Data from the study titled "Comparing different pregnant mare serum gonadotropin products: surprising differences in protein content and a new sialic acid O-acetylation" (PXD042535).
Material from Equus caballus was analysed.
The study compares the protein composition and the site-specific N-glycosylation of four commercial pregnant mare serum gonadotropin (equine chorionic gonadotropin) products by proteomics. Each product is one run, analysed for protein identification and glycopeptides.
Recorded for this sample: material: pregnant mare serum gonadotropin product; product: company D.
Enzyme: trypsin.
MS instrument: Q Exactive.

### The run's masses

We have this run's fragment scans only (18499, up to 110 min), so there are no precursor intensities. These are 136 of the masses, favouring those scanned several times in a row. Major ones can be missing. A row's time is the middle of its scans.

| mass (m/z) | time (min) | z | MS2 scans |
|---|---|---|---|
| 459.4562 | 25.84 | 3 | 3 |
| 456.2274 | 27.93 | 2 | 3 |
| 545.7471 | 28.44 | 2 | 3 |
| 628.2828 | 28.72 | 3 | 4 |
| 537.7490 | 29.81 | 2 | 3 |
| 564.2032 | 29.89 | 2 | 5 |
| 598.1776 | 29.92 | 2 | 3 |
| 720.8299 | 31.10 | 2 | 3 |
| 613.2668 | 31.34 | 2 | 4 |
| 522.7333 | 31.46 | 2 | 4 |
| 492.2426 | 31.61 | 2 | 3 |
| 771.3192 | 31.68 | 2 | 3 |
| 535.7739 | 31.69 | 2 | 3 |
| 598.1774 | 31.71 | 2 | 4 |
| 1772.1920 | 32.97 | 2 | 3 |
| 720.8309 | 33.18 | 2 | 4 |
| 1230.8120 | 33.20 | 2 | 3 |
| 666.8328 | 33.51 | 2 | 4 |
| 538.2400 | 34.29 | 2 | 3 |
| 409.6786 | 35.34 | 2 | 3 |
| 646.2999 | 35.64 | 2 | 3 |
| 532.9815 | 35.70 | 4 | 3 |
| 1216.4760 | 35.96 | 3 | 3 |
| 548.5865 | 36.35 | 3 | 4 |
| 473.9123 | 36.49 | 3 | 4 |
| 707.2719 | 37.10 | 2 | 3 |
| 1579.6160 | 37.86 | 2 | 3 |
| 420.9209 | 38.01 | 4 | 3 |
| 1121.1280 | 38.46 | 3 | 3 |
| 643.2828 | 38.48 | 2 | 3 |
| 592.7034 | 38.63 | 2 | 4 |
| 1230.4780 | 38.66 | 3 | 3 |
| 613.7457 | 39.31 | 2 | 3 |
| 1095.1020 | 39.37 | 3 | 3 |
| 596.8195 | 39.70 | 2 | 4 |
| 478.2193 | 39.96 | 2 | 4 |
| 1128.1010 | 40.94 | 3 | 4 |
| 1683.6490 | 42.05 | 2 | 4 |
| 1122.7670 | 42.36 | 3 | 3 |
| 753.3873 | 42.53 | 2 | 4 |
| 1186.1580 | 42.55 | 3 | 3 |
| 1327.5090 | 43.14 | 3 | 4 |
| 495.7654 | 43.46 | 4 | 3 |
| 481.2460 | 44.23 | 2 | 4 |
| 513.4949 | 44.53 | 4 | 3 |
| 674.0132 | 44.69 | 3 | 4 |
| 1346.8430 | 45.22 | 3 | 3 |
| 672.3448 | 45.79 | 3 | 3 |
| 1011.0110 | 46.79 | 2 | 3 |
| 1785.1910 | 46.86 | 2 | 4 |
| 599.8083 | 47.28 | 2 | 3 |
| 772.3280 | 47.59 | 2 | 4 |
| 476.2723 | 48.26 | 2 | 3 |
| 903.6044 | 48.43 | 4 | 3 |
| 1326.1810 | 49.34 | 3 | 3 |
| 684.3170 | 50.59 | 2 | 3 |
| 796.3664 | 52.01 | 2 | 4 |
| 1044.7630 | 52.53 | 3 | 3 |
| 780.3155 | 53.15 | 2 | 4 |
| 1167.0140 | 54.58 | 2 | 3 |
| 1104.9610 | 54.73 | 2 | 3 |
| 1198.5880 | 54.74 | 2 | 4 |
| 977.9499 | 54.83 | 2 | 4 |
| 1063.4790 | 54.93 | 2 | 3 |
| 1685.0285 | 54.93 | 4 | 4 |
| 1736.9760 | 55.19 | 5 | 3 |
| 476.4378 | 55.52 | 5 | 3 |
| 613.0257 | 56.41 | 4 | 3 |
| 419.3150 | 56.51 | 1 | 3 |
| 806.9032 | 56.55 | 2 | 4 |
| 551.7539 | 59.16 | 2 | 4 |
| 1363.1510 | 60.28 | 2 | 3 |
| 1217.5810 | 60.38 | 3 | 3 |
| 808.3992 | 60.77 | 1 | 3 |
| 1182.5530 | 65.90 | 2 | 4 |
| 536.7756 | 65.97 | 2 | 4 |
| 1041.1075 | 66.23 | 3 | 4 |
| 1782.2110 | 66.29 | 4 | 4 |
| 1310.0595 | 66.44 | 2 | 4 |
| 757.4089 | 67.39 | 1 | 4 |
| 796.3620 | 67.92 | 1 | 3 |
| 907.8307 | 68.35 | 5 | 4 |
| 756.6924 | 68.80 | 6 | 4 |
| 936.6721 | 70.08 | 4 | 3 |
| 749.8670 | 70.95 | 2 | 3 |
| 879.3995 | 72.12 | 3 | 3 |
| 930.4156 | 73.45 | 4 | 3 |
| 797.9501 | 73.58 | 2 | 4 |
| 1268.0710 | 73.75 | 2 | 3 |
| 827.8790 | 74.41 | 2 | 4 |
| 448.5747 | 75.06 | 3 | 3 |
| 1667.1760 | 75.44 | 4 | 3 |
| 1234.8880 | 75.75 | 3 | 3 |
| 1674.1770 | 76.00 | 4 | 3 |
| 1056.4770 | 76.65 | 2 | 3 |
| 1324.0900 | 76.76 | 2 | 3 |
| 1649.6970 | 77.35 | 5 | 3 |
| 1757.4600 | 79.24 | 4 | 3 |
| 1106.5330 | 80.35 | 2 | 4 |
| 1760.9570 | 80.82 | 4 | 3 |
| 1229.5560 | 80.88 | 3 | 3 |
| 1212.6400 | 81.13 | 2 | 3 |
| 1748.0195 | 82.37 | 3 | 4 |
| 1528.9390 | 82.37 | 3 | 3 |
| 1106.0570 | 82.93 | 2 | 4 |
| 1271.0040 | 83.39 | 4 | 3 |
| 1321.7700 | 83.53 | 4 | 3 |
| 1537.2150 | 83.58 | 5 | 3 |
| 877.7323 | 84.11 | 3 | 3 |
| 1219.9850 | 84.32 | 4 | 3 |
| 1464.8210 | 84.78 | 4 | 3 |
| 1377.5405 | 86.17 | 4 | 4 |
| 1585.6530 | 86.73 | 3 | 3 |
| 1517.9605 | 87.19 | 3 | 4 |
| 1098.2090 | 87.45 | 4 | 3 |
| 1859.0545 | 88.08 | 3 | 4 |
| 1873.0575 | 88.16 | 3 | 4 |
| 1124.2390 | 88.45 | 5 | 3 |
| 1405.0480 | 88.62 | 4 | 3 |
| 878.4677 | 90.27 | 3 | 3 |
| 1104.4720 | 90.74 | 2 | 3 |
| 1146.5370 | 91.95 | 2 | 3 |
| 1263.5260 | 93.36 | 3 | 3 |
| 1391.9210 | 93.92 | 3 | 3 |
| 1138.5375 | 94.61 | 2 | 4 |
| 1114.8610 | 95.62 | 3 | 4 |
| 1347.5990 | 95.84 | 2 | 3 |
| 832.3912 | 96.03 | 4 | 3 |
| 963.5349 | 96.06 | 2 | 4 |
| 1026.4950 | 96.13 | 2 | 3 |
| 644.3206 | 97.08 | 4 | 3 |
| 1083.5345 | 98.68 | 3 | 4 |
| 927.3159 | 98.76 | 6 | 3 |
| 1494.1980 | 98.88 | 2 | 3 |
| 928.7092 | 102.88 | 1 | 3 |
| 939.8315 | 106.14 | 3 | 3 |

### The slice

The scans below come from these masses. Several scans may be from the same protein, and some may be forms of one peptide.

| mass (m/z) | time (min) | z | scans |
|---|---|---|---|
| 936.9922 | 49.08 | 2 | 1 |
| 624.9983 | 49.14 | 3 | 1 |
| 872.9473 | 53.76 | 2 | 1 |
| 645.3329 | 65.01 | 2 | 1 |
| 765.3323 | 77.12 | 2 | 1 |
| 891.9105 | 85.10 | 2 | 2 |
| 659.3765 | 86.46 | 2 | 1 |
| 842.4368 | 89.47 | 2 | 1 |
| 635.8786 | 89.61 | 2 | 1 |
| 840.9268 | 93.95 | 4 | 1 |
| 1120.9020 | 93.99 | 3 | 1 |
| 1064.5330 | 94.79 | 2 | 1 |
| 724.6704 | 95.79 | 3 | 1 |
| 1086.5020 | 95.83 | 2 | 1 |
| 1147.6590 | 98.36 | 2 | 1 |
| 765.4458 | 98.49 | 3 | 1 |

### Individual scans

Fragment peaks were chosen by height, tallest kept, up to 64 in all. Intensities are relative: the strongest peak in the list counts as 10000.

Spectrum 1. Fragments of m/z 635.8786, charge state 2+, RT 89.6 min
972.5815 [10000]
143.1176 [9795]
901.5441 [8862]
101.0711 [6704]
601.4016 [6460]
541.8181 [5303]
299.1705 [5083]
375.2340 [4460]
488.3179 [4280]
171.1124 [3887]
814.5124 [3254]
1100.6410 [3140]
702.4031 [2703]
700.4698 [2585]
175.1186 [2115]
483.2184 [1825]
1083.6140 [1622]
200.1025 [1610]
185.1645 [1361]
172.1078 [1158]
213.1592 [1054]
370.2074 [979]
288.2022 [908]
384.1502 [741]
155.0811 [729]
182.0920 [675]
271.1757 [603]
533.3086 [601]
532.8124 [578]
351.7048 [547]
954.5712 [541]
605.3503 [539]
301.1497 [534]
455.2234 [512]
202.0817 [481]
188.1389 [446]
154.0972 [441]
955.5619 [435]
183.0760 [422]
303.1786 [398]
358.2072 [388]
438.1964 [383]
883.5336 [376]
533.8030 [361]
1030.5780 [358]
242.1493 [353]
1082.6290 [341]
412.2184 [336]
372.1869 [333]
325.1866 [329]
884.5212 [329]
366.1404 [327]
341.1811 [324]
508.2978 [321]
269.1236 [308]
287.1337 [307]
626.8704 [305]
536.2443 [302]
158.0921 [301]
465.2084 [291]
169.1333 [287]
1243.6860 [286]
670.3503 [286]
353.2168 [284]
Shortlist:
1. GIQASNVLLSLR (confident)
Annotated peaks:
* 972.5815 = y9
* 143.1176 = a2
* 901.5441 = y8
* 101.0711 = Imm-Q
* 601.4016 = y5
* 541.8181 = y10-H2O++
* 299.1705 = b3
* 375.2340 = y3
* 488.3179 = y4
* 171.1124 = b2
* 814.5124 = y7
* 1100.6410 = y10
* 700.4698 = y6
* 175.1186 = y1
* 1083.6140 = y10-NH3
* 200.1025 = int QA
* 185.1645 = int VL-CO
* 172.1078 = int QA-CO
* 213.1592 = int VL
* 370.2074 = b4
* 288.2022 = y2
* 271.1757 = a3
* 954.5712 = y9-H2O
* 301.1497 = int SNV
* 202.0817 = int SN
* 955.5619 = y9-NH3
* 358.2072 = y3-NH3
* 883.5336 = y8-H2O
* 242.1493 = int IQ
* 1082.6290 = y10-H2O
* 372.1869 = int ASNV
* 884.5212 = y8-NH3
* 269.1236 = int QAS-H2O
* 287.1337 = int QAS
* 626.8704 = precursor-H2O++
* 158.0921 = y1-NH3
* 670.3503 = b7

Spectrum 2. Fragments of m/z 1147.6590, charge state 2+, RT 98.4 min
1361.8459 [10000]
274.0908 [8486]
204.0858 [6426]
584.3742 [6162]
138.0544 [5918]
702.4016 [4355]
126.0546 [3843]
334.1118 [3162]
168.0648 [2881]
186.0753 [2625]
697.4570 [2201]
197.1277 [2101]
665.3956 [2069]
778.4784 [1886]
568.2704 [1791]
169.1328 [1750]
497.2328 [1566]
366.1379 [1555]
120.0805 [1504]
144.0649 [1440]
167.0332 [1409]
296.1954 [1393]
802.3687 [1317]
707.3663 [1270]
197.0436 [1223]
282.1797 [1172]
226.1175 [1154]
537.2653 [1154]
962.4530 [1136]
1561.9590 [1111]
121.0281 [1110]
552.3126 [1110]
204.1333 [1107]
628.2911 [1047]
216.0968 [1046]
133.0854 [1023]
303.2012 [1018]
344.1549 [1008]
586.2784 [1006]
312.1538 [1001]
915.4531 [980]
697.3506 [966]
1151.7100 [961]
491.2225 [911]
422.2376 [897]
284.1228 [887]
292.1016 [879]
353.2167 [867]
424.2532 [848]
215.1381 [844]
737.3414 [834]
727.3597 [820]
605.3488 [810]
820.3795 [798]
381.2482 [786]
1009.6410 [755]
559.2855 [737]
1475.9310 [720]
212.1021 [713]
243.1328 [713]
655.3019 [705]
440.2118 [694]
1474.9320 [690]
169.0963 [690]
Shortlist:
1. EISQGAFSIPIAAAQILPALVGK (confident)
Annotated peaks:
* 1361.8459 = y14
* 584.3742 = y6
* 697.4570 = y7
* 568.2704 = b6-H2O
* 497.2328 = b5-H2O
* 120.0805 = Imm-F
* 802.3687 = b8-H2O
* 282.1797 = int PIA
* 1561.9590 = y16
* 552.3126 = int PIAAAQ
* 204.1333 = y2
* 303.2012 = y3
* 344.1549 = int SQGA
* 586.2784 = b6
* 312.1538 = b3-H2O
* 915.4531 = b9-H2O
* 1151.7100 = y12
* 353.2167 = int PIAA
* 424.2532 = int PIAAA
* 215.1381 = a2
* 820.3795 = b8
* 381.2482 = int PALV
* 1009.6410 = y10
* 1475.9310 = y15 M+1
* 243.1328 = b2
* 440.2118 = b4-H2O
* 1474.9320 = y15

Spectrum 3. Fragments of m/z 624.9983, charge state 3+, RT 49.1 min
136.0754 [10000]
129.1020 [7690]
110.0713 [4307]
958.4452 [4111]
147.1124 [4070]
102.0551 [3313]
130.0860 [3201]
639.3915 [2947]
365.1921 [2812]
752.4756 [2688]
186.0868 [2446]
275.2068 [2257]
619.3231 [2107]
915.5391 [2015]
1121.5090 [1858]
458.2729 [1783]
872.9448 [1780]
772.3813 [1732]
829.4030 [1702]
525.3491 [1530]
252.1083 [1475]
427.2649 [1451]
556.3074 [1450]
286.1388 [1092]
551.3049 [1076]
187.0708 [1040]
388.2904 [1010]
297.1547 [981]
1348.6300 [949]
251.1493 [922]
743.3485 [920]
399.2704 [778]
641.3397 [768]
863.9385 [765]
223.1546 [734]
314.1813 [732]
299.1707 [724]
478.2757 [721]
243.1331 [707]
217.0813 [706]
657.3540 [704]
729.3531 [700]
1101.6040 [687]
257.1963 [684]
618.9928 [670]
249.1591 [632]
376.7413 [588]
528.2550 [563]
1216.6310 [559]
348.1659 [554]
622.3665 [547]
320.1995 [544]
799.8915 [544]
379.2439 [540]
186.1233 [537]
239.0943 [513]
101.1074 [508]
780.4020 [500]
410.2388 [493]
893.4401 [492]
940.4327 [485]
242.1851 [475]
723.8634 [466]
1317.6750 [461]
Shortlist:
1. KGQIETDGEYLNHIKK (confident)
Annotated peaks:
* 136.0754 = Imm-Y
* 129.1020 = y1-H2O
* 110.0713 = Imm-H
* 958.4452 = b9
* 147.1124 = y1
* 102.0551 = Imm-E
* 130.0860 = y1-NH3
* 639.3915 = y5
* 365.1921 = int LNH
* 752.4756 = y6
* 186.0868 = int GQ
* 275.2068 = y2
* 619.3231 = precursor-NH3+++
* 915.5391 = y7
* 1121.5090 = b10
* 458.2729 = y7++
* 872.9448 = y15++
* 772.3813 = b7
* 829.4030 = b8
* 525.3491 = y4
* 252.1083 = int NH
* 427.2649 = b4
* 556.3074 = b5
* 551.3049 = y9++
* 187.0708 = int GE
* 388.2904 = y3
* 297.1547 = b3-NH3
* 1348.6300 = b12
* 251.1493 = int HI
* 743.3485 = b13++
* 399.2704 = a4
* 863.9385 = b15++
* 223.1546 = int HI-CO
* 314.1813 = b3
* 299.1707 = int GQI
* 478.2757 = int LNHI
* 243.1331 = int IE
* 217.0813 = int TD
* 657.3540 = b6
* 1101.6040 = y9
* 257.1963 = y2-H2O
* 618.9928 = precursor-H2O+++
* 376.7413 = y6++
* 528.2550 = int YLNH
* 1216.6310 = y10
* 622.3665 = y5-NH3
* 320.1995 = y5++
* 799.8915 = b14++
* 379.2439 = int HIK
* 186.1233 = b2
* 101.1074 = a1
* 780.4020 = y13++
* 410.2388 = b4-NH3
* 940.4327 = b9-H2O
* 242.1851 = int IK
* 723.8634 = y12++
* 1317.6750 = y11

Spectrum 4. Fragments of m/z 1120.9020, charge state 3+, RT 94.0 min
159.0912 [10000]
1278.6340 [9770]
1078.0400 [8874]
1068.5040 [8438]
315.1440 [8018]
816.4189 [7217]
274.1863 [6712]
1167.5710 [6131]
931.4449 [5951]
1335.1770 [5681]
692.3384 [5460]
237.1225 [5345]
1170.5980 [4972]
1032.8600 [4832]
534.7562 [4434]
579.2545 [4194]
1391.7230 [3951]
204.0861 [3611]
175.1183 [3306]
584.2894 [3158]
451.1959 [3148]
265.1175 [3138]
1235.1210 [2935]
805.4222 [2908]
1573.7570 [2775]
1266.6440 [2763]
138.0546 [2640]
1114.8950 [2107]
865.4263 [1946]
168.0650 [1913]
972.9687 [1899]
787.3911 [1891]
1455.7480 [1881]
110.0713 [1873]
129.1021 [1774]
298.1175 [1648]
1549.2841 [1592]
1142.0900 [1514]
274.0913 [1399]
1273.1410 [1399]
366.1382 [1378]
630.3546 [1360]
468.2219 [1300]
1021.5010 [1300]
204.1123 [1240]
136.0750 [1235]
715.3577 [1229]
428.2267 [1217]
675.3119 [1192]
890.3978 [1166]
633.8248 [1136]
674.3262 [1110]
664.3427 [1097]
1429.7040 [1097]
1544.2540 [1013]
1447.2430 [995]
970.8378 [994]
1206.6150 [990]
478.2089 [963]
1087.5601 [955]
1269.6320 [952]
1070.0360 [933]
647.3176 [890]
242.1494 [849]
Shortlist:
1. TYWQLLSEGKPLSQGVGSYVVHDGENLEVR (confident)
Annotated peaks:
* 159.0912 = Imm-W
* 1278.6340 = y24++
* 1078.0400 = y20++
* 1068.5040 = y9
* 315.1440 = int WQ
* 816.4189 = y7
* 274.1863 = y2
* 1167.5710 = y10
* 931.4449 = y8
* 1335.1770 = y25++
* 692.3384 = b5
* 237.1225 = a2
* 1170.5980 = y22++
* 1032.8600 = y28+++
* 534.7562 = y9++
* 579.2545 = b4
* 1391.7230 = y26++
* 175.1183 = y1
* 584.2894 = y10++
* 451.1959 = b3
* 265.1175 = b2
* 1235.1210 = y23++
* 805.4222 = b6
* 1573.7570 = y14
* 1266.6440 = y11
* 1114.8950 = precursor-H2O+++
* 865.4263 = y16++
* 972.9687 = y18++
* 1455.7480 = y27++
* 110.0713 = Imm-H
* 1142.0900 = y21++
* 1273.1410 = b23++
* 630.3546 = y5
* 1021.5010 = b8
* 136.0750 = Imm-Y
* 715.3577 = y12++
* 428.2267 = int WQL
* 675.3119 = b5-NH3
* 633.8248 = y11++
* 674.3262 = b5-H2O
* 664.3427 = a5
* 1429.7040 = y12
* 1544.2540 = b28++
* 1447.2430 = y27-NH3++
* 970.8378 = y27+++
* 1206.6150 = b10
* 478.2089 = int YWQ
* 1269.6320 = y24-H2O++
* 242.1494 = int QL

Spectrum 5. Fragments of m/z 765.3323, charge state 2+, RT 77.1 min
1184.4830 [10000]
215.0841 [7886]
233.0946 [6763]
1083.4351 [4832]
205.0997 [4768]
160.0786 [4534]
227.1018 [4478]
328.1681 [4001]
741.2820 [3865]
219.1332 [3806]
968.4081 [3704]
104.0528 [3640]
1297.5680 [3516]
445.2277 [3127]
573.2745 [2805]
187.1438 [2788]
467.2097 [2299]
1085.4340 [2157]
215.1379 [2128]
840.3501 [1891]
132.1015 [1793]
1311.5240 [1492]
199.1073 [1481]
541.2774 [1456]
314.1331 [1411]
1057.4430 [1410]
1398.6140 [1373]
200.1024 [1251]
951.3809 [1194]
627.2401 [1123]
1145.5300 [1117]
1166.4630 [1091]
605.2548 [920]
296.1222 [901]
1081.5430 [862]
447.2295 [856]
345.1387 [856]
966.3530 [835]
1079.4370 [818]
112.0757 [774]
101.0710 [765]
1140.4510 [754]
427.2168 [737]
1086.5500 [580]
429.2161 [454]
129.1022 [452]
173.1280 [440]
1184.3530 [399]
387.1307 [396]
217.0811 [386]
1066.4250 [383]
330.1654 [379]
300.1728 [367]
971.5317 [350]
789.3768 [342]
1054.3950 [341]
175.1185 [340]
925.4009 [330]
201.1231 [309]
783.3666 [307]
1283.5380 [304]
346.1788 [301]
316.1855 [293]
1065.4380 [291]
Shortlist: unassigned

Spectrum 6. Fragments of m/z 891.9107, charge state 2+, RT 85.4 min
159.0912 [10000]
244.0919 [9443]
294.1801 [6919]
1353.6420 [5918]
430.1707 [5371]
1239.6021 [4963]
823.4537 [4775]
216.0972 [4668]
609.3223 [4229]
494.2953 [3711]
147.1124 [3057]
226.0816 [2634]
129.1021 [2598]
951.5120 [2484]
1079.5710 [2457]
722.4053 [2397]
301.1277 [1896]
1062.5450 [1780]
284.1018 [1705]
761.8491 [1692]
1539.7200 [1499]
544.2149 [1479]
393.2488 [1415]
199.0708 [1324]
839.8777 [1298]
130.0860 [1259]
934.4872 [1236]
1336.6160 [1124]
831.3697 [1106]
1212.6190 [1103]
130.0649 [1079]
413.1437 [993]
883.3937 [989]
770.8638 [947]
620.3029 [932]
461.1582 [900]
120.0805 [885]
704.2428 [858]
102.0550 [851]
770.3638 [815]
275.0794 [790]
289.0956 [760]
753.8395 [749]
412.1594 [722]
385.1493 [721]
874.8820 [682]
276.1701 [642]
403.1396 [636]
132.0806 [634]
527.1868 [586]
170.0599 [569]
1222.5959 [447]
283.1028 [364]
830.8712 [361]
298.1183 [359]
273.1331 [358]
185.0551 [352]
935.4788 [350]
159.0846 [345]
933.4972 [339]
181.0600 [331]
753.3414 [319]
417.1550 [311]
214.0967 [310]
Shortlist:
1. NEWNC(+57.02)QQTLDTVFK (confident)
Annotated peaks:
* 159.0912 = Imm-W
* 244.0919 = b2
* 294.1801 = y2
* 1353.6420 = y11
* 430.1707 = b3
* 1239.6021 = y10
* 823.4537 = y7
* 216.0972 = a2
* 609.3223 = y5
* 494.2953 = y4
* 147.1124 = y1
* 226.0816 = b2-H2O
* 129.1021 = y1-H2O
* 951.5120 = y8
* 1079.5710 = y9
* 722.4053 = y6
* 301.1277 = int WN
* 1062.5450 = y9-NH3
* 761.8491 = y12-NH3++
* 1539.7200 = y12
* 544.2149 = b4
* 393.2488 = y3
* 130.0860 = y1-NH3
* 934.4872 = y8-NH3
* 1336.6160 = y11-NH3
* 413.1437 = b3-NH3
* 883.3937 = precursor-NH3++
* 770.8638 = y12++ M+1
* 620.3029 = y10++
* 461.1582 = int WNC(+57.02)
* 120.0805 = Imm-F
* 704.2428 = b5
* 102.0550 = Imm-E
* 770.3638 = y12++
* 275.0794 = int NC(+57.02)
* 289.0956 = int C(+57.02)Q
* 412.1594 = b3-H2O
* 276.1701 = y2-H2O
* 403.1396 = int NC(+57.02)Q
* 527.1868 = b4-NH3
* 273.1331 = int WN-CO
* 933.4972 = y8-H2O
* 417.1550 = int C(+57.02)QQ

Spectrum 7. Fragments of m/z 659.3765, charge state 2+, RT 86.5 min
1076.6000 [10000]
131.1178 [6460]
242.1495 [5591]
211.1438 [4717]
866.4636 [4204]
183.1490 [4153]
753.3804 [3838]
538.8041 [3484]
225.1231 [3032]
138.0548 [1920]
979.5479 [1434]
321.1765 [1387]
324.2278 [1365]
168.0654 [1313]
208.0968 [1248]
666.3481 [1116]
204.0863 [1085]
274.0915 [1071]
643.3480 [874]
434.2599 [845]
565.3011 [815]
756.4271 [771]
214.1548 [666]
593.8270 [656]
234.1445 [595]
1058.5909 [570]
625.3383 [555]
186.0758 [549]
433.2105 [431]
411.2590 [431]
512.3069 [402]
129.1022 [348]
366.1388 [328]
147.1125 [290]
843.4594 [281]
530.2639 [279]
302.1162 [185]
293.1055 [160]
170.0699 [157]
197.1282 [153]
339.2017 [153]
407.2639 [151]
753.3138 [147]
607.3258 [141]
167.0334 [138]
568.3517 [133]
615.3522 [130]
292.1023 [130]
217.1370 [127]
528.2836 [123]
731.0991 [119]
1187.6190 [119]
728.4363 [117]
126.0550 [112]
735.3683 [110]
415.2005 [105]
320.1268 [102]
Shortlist:
1. LQPLISTMISSK (confident)
Annotated peaks:
* 1076.6000 = y10
* 242.1495 = b2
* 211.1438 = int PL
* 866.4636 = y8
* 183.1490 = int PL-CO
* 753.3804 = y7
* 538.8041 = y10++
* 225.1231 = b2-NH3
* 979.5479 = y9
* 321.1765 = y3
* 324.2278 = int PLI
* 666.3481 = y6
* 643.3480 = int PLISTM
* 434.2599 = y4
* 565.3011 = y5
* 214.1548 = a2
* 593.8270 = y11-H2O++
* 234.1445 = y2
* 1058.5909 = y10-H2O
* 433.2105 = int ISTM
* 411.2590 = int PLIS
* 512.3069 = int PLIST
* 129.1022 = y1-H2O
* 147.1125 = y1
* 302.1162 = int STM-H2O
* 339.2017 = b3
* 735.3683 = y7-H2O
* 320.1268 = int STM

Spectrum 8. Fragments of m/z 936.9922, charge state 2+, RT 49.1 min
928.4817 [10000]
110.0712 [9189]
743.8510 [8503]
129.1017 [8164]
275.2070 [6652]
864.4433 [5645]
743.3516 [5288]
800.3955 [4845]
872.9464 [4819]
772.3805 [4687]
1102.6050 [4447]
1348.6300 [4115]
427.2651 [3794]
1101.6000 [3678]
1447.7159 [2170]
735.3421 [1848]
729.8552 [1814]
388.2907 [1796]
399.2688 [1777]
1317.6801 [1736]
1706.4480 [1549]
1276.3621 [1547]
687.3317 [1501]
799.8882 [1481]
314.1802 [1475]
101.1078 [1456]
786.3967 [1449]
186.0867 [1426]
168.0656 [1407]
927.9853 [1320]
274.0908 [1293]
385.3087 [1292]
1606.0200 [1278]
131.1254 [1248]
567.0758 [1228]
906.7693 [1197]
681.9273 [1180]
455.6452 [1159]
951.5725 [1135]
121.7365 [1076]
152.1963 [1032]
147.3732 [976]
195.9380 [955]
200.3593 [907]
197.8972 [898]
Same neutral mass as scan 3, at another charge and at about the same time. Recurring here: that scan's b12, b13++, b14++, y2, y3, y9, y11 and y15++.
Shortlist:
1. KGQIETDGEYLNHIKK (confident)
Annotated peaks:
* 928.4817 = precursor-NH3++
* 110.0712 = Imm-H
* 743.8510 = b13++ M+1
* 129.1017 = y1-H2O
* 275.2070 = y2
* 864.4433 = y15-NH3++
* 743.3516 = b13++
* 872.9464 = y15++
* 772.3805 = b7
* 1102.6050 = y9 M+1
* 1348.6300 = b12
* 427.2651 = b4
* 1101.6000 = y9
* 388.2907 = y3
* 399.2688 = a4
* 1317.6801 = y11
* 799.8882 = b14++
* 314.1802 = b3
* 101.1078 = a1
* 186.0867 = int GQ
* 927.9853 = precursor-H2O++

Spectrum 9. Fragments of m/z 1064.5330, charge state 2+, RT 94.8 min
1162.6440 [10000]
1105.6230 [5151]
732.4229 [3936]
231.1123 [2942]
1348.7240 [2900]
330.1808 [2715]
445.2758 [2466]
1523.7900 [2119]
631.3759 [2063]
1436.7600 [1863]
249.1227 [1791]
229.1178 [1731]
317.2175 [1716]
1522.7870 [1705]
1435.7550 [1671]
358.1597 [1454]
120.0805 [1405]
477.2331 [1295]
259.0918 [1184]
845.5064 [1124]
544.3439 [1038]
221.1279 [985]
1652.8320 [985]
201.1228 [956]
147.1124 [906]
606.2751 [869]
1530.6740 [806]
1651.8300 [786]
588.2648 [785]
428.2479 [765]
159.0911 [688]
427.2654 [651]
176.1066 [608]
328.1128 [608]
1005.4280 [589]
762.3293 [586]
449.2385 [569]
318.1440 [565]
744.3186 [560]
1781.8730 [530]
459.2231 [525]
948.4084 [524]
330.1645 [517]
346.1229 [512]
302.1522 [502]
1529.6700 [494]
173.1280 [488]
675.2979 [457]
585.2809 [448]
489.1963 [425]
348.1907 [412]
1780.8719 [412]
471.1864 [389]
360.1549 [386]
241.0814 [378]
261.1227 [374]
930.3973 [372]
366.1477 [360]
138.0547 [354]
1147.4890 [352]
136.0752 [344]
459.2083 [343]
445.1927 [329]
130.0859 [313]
Shortlist:
1. FTVEESSWGPYITSVQGLK (confident)
Annotated peaks:
* 1162.6440 = y11
* 1105.6230 = y10
* 732.4229 = y7
* 231.1123 = b2-H2O
* 1348.7240 = y12
* 330.1808 = b3-H2O
* 445.2758 = y4
* 1523.7900 = y14 M+1
* 631.3759 = y6
* 1436.7600 = y13 M+1
* 249.1227 = b2
* 229.1178 = int VE
* 317.2175 = y3
* 1522.7870 = y14
* 1435.7550 = y13
* 358.1597 = int VEE
* 120.0805 = Imm-F
* 477.2331 = b4
* 259.0918 = int EE
* 845.5064 = y8
* 544.3439 = y5
* 221.1279 = a2
* 1652.8320 = y15 M+1
* 201.1228 = int TV
* 147.1124 = y1
* 606.2751 = b5
* 1651.8300 = y15
* 588.2648 = b5-H2O
* 428.2479 = y4-NH3
* 159.0911 = Imm-W
* 427.2654 = y4-H2O
* 328.1128 = int EES-H2O
* 1005.4280 = b9-H2O
* 762.3293 = b7-H2O
* 449.2385 = a4
* 318.1440 = int GPY
* 1781.8730 = y16 M+1
* 459.2231 = b4-H2O
* 948.4084 = b8-H2O
* 330.1645 = int TVE
* 346.1229 = int EES
* 173.1280 = int TV-CO
* 675.2979 = b6-H2O
* 348.1907 = b3
* 1780.8719 = y16
* 241.0814 = int EE-H2O
* 261.1227 = int PY
* 136.0752 = Imm-Y
* 459.2083 = int TVEE
* 445.1927 = int VEES
* 130.0859 = y1-NH3

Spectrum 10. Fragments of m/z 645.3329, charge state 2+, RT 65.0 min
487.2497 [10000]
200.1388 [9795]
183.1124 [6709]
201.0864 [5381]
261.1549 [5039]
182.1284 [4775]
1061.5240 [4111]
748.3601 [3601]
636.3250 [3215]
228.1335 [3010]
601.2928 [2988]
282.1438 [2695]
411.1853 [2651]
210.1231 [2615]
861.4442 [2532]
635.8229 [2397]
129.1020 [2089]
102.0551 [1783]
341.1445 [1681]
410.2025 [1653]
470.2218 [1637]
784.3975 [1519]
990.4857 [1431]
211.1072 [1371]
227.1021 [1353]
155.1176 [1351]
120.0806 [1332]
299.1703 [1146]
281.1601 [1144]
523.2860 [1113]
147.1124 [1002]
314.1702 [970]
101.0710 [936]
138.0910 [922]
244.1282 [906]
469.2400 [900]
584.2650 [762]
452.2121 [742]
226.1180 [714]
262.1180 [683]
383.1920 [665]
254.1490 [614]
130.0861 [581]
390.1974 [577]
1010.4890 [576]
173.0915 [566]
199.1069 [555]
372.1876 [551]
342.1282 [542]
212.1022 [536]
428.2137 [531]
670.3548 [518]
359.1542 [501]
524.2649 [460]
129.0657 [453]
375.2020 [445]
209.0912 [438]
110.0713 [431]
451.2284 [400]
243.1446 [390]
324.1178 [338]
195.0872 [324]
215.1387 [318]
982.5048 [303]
Shortlist:
1. QVAELFNPENK picked at isotope +1 (confident)
Annotated peaks:
* 487.2497 = y4
* 200.1388 = a2
* 201.0864 = int AE
* 261.1549 = y2
* 1061.5240 = y9
* 748.3601 = y6
* 636.3250 = precursor-H2O++ M+1
* 228.1335 = b2
* 601.2928 = y5
* 282.1438 = b3-NH3
* 411.1853 = b4-NH3
* 210.1231 = b2-H2O
* 861.4442 = y7
* 635.8229 = precursor-H2O++
* 129.1020 = y1-H2O
* 102.0551 = Imm-E
* 341.1445 = int NPE
* 410.2025 = b4-H2O
* 470.2218 = y4-NH3
* 784.3975 = b7-H2O
* 990.4857 = y8
* 211.1072 = b2-NH3
* 227.1021 = int PE
* 120.0806 = Imm-F
* 299.1703 = b3
* 281.1601 = b3-H2O
* 523.2860 = b5-H2O
* 147.1124 = y1
* 314.1702 = int AEL
* 101.0710 = a1
* 244.1282 = y2-NH3
* 469.2400 = y4-H2O
* 584.2650 = y5-NH3
* 262.1180 = int FN
* 130.0861 = y1-NH3
* 390.1974 = y3
* 1010.4890 = b9-H2O
* 173.0915 = int AE-CO
* 199.1069 = int PE-CO
* 372.1876 = y3-H2O
* 212.1022 = int NP
* 428.2137 = b4
* 670.3548 = b6-H2O
* 524.2649 = b5-NH3
* 375.2020 = int LFN
* 209.0912 = int PE-H2O
* 243.1446 = y2-H2O

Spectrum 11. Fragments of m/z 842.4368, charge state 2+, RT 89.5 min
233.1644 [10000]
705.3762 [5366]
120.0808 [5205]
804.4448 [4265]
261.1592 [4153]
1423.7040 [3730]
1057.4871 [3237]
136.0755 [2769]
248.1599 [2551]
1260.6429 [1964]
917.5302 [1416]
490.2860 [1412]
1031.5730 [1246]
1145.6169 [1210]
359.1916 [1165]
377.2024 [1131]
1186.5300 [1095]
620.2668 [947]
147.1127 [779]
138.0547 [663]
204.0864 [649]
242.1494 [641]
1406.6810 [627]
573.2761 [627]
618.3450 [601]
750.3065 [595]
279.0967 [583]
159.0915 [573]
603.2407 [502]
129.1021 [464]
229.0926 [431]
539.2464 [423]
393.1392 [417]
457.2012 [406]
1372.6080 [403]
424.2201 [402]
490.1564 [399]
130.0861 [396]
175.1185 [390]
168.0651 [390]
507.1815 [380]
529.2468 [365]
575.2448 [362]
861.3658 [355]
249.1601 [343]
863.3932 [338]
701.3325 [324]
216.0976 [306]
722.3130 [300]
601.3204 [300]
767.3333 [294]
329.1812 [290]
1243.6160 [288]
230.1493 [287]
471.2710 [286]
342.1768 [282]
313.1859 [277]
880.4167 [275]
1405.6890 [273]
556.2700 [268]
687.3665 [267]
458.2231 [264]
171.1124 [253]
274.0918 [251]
Shortlist:
1. FIYDNNLVSQLETK (confident)
Annotated peaks:
* 233.1644 = a2
* 705.3762 = y6
* 120.0808 = Imm-F
* 804.4448 = y7
* 261.1592 = b2
* 1423.7040 = y12
* 136.0755 = Imm-Y
* 248.1599 = y2
* 1260.6429 = y11
* 917.5302 = y8
* 490.2860 = y4
* 1031.5730 = y9
* 1145.6169 = y10
* 359.1916 = y3-H2O
* 377.2024 = y3
* 147.1127 = y1
* 1406.6810 = y12-NH3
* 618.3450 = y5
* 750.3065 = b6-NH3
* 279.0967 = int YD
* 129.1021 = y1-H2O
* 229.0926 = int NN
* 539.2464 = b4
* 393.1392 = int YDN
* 457.2012 = int DNNL
* 424.2201 = b3
* 130.0861 = y1-NH3
* 507.1815 = int YDNN
* 863.3932 = b7-NH3
* 216.0976 = int SQ
* 601.3204 = y5-NH3
* 767.3333 = b6
* 329.1812 = int SQL
* 1243.6160 = y11-NH3
* 230.1493 = y2-H2O
* 342.1768 = int NNL
* 880.4167 = b7
* 1405.6890 = y12-H2O
* 687.3665 = y6-H2O
* 458.2231 = int SQLE
Apparently also in the isolation window: LGAAWEPVC(+57.02)GAPWDR [z=2] - b2 171.1124, y1 175.1185, b3 242.1494, b4 313.1859, y4 573.2761, y6 701.3325, y7 861.3658, y9 1057.4871, y10 1186.5300, y11 1372.6080

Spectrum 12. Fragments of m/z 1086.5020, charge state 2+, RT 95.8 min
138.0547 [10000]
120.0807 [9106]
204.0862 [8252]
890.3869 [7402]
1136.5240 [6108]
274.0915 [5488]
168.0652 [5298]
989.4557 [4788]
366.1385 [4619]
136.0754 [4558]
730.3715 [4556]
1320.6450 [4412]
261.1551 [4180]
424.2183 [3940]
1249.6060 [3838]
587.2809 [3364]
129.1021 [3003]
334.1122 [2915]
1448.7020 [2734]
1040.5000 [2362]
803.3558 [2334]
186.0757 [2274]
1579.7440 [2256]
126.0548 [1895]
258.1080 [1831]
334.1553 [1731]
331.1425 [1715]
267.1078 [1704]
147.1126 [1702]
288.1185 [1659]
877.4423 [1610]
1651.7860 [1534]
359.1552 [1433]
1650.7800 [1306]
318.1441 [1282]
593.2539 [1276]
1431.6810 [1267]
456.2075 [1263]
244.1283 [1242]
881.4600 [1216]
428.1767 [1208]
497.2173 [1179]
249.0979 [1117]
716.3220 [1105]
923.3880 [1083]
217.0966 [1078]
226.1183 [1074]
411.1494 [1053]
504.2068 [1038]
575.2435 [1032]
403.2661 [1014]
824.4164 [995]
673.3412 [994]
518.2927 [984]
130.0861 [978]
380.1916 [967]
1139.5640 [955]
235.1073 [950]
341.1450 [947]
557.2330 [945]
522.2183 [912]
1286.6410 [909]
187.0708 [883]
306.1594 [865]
Shortlist:
1. FSTGEAMQALFVSSEYYNK (confident)
Annotated peaks:
* 120.0807 = Imm-F
* 890.3869 = y7
* 1136.5240 = y9
* 989.4557 = y8
* 136.0754 = Imm-Y
* 1320.6450 = y11
* 261.1551 = y2
* 424.2183 = y3
* 1249.6060 = y10
* 587.2809 = y4
* 129.1021 = y1-H2O
* 1448.7020 = y12
* 803.3558 = y6
* 1579.7440 = y13
* 258.1080 = int GEA
* 331.1425 = int AMQ
* 147.1126 = y1
* 288.1185 = int TGE
* 1651.7860 = y14 M+1
* 359.1552 = int TGEA
* 1650.7800 = y14
* 318.1441 = b3-H2O
* 593.2539 = b6
* 1431.6810 = y12-NH3
* 244.1283 = y2-NH3
* 716.3220 = y5
* 923.3880 = b9
* 217.0966 = b2-H2O
* 504.2068 = b5-H2O
* 575.2435 = b6-H2O
* 130.0861 = y1-NH3
* 235.1073 = b2
* 522.2183 = b5
* 187.0708 = int GE

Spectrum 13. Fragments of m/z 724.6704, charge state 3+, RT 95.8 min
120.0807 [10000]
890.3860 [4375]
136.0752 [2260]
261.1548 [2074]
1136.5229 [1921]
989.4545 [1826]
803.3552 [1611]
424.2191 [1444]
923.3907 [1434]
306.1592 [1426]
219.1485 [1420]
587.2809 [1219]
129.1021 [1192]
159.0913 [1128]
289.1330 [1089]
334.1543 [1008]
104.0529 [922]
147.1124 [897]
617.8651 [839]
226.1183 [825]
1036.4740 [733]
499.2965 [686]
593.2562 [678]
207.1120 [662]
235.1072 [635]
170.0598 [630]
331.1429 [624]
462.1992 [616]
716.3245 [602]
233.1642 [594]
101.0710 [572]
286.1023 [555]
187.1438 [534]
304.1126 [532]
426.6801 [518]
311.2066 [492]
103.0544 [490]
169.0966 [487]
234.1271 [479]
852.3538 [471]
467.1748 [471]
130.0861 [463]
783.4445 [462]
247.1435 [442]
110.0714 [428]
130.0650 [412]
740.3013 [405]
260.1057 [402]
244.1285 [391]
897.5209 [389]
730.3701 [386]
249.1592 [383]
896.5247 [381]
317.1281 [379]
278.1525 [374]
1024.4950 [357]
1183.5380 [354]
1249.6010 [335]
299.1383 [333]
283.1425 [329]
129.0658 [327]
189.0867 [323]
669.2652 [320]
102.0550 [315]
Same neutral mass as scan 12, in a different charge state and at about the same time. The peaks in common include scan 12's y3, y4, y5, y6, y7, y8, y9 and y10.
Shortlist:
1. FSTGEAMQALFVSSEYYNK (confident)
Annotated peaks:
* 120.0807 = Imm-F
* 890.3860 = y7
* 136.0752 = Imm-Y
* 261.1548 = y2
* 1136.5229 = y9
* 989.4545 = y8
* 803.3552 = y6
* 424.2191 = y3
* 923.3907 = b9
* 219.1485 = int FV-CO
* 587.2809 = y4
* 129.1021 = y1-H2O
* 104.0529 = Imm-M
* 147.1124 = y1
* 1036.4740 = b10
* 593.2562 = b6
* 207.1120 = a2
* 235.1072 = b2
* 331.1429 = int AMQ
* 716.3245 = y5
* 101.0710 = Imm-Q
* 286.1023 = int SSE-H2O
* 304.1126 = int SSE
* 852.3538 = b8
* 467.1748 = int SSEY
* 130.0861 = y1-NH3
* 247.1435 = int FV
* 260.1057 = int MQ
* 244.1285 = y2-NH3
* 1183.5380 = b11
* 1249.6010 = y10
* 189.0867 = int ST
* 102.0550 = Imm-E

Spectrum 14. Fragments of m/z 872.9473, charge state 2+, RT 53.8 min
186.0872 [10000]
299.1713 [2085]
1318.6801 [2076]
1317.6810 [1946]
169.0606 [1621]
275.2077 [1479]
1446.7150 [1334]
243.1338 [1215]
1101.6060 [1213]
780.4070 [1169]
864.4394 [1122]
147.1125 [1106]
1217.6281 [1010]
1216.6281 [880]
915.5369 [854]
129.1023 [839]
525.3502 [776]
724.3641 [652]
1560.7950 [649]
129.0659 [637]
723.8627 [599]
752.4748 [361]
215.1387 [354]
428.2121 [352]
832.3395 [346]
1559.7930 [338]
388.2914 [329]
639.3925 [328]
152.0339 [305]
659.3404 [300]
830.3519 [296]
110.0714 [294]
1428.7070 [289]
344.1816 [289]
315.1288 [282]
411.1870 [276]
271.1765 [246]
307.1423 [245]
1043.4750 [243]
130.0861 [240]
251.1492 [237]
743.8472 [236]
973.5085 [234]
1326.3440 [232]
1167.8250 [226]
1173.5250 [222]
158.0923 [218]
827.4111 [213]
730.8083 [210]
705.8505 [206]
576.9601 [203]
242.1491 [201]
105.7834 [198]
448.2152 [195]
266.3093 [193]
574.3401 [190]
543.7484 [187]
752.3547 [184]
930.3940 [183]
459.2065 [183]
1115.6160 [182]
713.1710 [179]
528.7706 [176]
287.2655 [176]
Against scan 8, this peptide measures about 128.09 Da lighter. Shared peaks include scan 8's y2, y3, y9 and y11. Moved by the same mass: scan 8's b3 to 186.0872 (b2 here), b4 to 299.1713 (b3 here).
Shortlist:
1. GQIETDGEYLNHIKK (confident)
Annotated peaks:
* 186.0872 = b2
* 299.1713 = b3
* 1318.6801 = y11 M+1
* 1317.6810 = y11
* 169.0606 = b2-NH3
* 275.2077 = y2
* 1446.7150 = y12
* 243.1338 = int IE
* 1101.6060 = y9
* 780.4070 = y13++
* 864.4394 = precursor-NH3++
* 147.1125 = y1
* 1217.6281 = y10 M+1
* 1216.6281 = y10
* 915.5369 = y7
* 129.1023 = y1-H2O
* 525.3502 = y4
* 724.3641 = y12++ M+1
* 723.8627 = y12++
* 752.4748 = y6
* 215.1387 = int IE-CO
* 428.2121 = b4
* 1559.7930 = y13
* 388.2914 = y3
* 639.3925 = y5
* 659.3404 = y11++
* 830.3519 = b8
* 110.0714 = Imm-H
* 1428.7070 = y12-H2O
* 344.1816 = int IET
* 411.1870 = b4-NH3
* 271.1765 = a3
* 130.0861 = y1-NH3
* 251.1492 = int HI
* 158.0923 = a2
* 242.1491 = int QI
* 459.2065 = int IETD

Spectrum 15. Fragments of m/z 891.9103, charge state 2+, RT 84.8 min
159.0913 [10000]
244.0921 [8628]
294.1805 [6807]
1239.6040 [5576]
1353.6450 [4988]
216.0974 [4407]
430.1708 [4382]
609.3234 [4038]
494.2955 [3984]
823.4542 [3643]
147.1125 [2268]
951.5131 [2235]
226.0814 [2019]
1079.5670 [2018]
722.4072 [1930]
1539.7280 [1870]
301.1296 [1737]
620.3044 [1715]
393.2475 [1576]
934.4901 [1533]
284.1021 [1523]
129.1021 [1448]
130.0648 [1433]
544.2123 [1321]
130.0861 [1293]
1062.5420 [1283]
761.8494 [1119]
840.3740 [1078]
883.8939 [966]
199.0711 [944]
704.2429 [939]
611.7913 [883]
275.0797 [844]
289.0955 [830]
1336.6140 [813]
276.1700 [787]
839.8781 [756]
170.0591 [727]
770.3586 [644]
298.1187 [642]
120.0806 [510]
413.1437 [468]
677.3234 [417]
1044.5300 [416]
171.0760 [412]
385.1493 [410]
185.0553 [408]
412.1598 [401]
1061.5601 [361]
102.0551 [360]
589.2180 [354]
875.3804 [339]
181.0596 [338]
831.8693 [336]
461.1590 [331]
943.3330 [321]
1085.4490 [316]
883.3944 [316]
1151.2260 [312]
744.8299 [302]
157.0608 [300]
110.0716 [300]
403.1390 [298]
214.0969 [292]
Same precursor as scan 6. The peaks in common include scan 6's y7, y8, y9, y10, y10++, y11, y12 and y12++.
Shortlist:
1. NEWNC(+57.02)QQTLDTVFK (confident)
Annotated peaks:
* 159.0913 = Imm-W
* 244.0921 = b2
* 294.1805 = y2
* 1239.6040 = y10
* 1353.6450 = y11
* 216.0974 = a2
* 430.1708 = b3
* 609.3234 = y5
* 494.2955 = y4
* 823.4542 = y7
* 147.1125 = y1
* 951.5131 = y8
* 226.0814 = b2-H2O
* 1079.5670 = y9
* 722.4072 = y6
* 1539.7280 = y12
* 301.1296 = int WN
* 620.3044 = y10++
* 393.2475 = y3
* 934.4901 = y8-NH3
* 129.1021 = y1-H2O
* 544.2123 = b4
* 130.0861 = y1-NH3
* 1062.5420 = y9-NH3
* 761.8494 = y12-NH3++
* 704.2429 = b5
* 611.7913 = y10-NH3++
* 275.0797 = int NC(+57.02)
* 289.0955 = int C(+57.02)Q
* 1336.6140 = y11-NH3
* 276.1700 = y2-H2O
* 770.3586 = y12++
* 120.0806 = Imm-F
* 413.1437 = b3-NH3
* 677.3234 = y11++
* 412.1598 = b3-H2O
* 1061.5601 = y9-H2O
* 102.0551 = Imm-E
* 589.2180 = int WNC(+57.02)Q
* 461.1590 = int WNC(+57.02)
* 943.3330 = b7-NH3
* 883.3944 = precursor-NH3++
* 403.1390 = int NC(+57.02)Q

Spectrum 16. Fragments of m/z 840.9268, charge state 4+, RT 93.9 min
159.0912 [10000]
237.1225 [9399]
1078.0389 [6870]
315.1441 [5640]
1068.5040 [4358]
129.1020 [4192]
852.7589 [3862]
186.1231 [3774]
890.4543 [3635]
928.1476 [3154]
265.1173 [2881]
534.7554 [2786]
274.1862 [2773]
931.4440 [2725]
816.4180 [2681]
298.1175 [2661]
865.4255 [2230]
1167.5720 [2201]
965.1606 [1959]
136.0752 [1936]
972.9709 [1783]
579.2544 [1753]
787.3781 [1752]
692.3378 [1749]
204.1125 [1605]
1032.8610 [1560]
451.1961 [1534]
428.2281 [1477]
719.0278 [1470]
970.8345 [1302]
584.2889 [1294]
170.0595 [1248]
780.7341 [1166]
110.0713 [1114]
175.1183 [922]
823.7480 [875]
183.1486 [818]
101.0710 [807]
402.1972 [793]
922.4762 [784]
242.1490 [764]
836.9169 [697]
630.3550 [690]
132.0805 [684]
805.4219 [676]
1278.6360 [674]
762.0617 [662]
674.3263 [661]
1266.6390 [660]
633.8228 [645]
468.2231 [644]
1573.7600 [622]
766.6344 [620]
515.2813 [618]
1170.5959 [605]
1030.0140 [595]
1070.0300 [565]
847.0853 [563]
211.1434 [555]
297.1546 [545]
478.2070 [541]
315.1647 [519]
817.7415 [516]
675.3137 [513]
Same neutral mass as scan 4, in a different charge state and at about the same time. The peaks in common include that scan's y14, y16++, y18++, y20++, y22++, y24++, y27+++ and y28+++.
Shortlist:
1. TYWQLLSEGKPLSQGVGSYVVHDGENLEVR (confident)
Annotated peaks:
* 159.0912 = Imm-W
* 237.1225 = a2
* 1078.0389 = y20++
* 315.1441 = int WQ
* 1068.5040 = y9
* 852.7589 = y24+++
* 186.1231 = int GK
* 890.4543 = y25+++
* 928.1476 = y26+++
* 265.1173 = b2
* 534.7554 = y9++
* 274.1862 = y2
* 931.4440 = y8
* 816.4180 = y7
* 865.4255 = y16++
* 1167.5720 = y10
* 136.0752 = Imm-Y
* 972.9709 = y18++
* 579.2544 = b4
* 787.3781 = y14++
* 692.3378 = b5
* 1032.8610 = y28+++
* 451.1961 = b3
* 428.2281 = int WQL
* 719.0278 = y20+++
* 970.8345 = y27+++
* 584.2889 = y10++
* 780.7341 = y22+++
* 110.0713 = Imm-H
* 175.1183 = y1
* 823.7480 = y23+++
* 183.1486 = int PL-CO
* 101.0710 = Imm-Q
* 402.1972 = int SEGK
* 242.1490 = int QL
* 836.9169 = y15++
* 630.3550 = y5
* 805.4219 = b6
* 1278.6360 = y24++
* 674.3263 = b5-H2O
* 1266.6390 = y11
* 633.8228 = y11++
* 1573.7600 = y14
* 1170.5959 = y22++
* 211.1434 = int PL
* 297.1546 = int EGK-H2O
* 478.2070 = int YWQ
* 315.1647 = int EGK
* 675.3137 = b5-NH3

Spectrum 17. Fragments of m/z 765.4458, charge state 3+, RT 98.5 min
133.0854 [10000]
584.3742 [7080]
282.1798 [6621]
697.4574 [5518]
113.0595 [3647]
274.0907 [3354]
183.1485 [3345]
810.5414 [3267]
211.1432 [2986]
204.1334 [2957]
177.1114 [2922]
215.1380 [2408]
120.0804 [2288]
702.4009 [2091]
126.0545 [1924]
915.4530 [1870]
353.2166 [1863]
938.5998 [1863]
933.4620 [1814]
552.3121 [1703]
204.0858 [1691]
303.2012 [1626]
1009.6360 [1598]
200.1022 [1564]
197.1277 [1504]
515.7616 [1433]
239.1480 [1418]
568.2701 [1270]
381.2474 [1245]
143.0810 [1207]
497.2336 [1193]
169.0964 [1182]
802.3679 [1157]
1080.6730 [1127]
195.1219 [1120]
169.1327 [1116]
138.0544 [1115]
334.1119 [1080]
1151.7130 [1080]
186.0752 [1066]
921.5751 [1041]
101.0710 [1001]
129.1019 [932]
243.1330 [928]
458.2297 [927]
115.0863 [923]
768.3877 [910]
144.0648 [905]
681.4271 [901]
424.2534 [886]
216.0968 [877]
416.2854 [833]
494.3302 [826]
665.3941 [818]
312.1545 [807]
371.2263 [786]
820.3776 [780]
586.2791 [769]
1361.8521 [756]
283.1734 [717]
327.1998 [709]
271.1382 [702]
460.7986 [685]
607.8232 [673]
The same neutral mass as scan 2, in a different charge state and at about the same time. Recurring here: that scan's b8, y2, y3, y6, y7, y10, y12 and y14.
Shortlist:
1. EISQGAFSIPIAAAQILPALVGK (confident)
Annotated peaks:
* 584.3742 = y6
* 282.1798 = int PIA
* 697.4574 = y7
* 810.5414 = y8
* 204.1334 = y2
* 215.1380 = a2
* 120.0804 = Imm-F
* 915.4530 = b9-H2O
* 353.2166 = int PIAA
* 938.5998 = y9
* 933.4620 = b9
* 552.3121 = int PIAAAQ
* 303.2012 = y3
* 1009.6360 = y10
* 568.2701 = b6-H2O
* 381.2474 = int PALV
* 497.2336 = b5-H2O
* 802.3679 = b8-H2O
* 1080.6730 = y11
* 1151.7130 = y12
* 921.5751 = y9-NH3
* 101.0710 = Imm-Q
* 129.1019 = y1-H2O
* 243.1330 = b2
* 681.4271 = y14++
* 424.2534 = int PIAAA
* 416.2854 = y4
* 312.1545 = b3-H2O
* 820.3776 = b8
* 586.2791 = b6
* 1361.8521 = y14
* 327.1998 = int IAAA
* 271.1382 = int AAQ

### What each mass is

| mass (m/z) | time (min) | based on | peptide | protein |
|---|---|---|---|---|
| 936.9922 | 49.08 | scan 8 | KGQIETDGEYLNHIKK | TCN1 |
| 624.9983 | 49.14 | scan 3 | KGQIETDGEYLNHIKK | TCN1 |
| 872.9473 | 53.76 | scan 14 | GQIETDGEYLNHIKK | TCN1 |
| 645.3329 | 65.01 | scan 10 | QVAELFNPENK picked at isotope +1 | TCN1 |
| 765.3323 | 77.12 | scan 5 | not assigned | - |
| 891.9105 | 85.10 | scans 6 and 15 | NEWNC(+57.02)QQTLDTVFK | TCN1 |
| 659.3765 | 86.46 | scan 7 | LQPLISTMISSK | TCN1 |
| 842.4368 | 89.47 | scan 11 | FIYDNNLVSQLETK | TCN1 |
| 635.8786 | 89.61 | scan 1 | GIQASNVLLSLR | TCN1 |
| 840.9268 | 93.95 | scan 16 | TYWQLLSEGKPLSQGVGSYVVHDGENLEVR | TCN1 |
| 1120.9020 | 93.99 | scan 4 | TYWQLLSEGKPLSQGVGSYVVHDGENLEVR | TCN1 |
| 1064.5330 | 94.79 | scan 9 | FTVEESSWGPYITSVQGLK | TCN1 |
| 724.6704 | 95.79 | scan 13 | FSTGEAMQALFVSSEYYNK | TCN1 |
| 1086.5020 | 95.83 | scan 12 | FSTGEAMQALFVSSEYYNK | TCN1 |
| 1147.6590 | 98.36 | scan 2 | EISQGAFSIPIAAAQILPALVGK | TCN1 |
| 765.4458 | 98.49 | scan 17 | EISQGAFSIPIAAAQILPALVGK | TCN1 |

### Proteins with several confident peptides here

- Scans 1, 2, 3, 4, 6, 7, 8, 9, 10, 11, 12, 13, 14, 15, 16 and 17: 11 peptides of Transcobalamin 1 (TCN1, A0A9L0T6I6). These scans cover residues 43-54, 58-69, 119-132, 172-182, 208-223, 246-301, 378-396 and 403-432 of its 436 residues.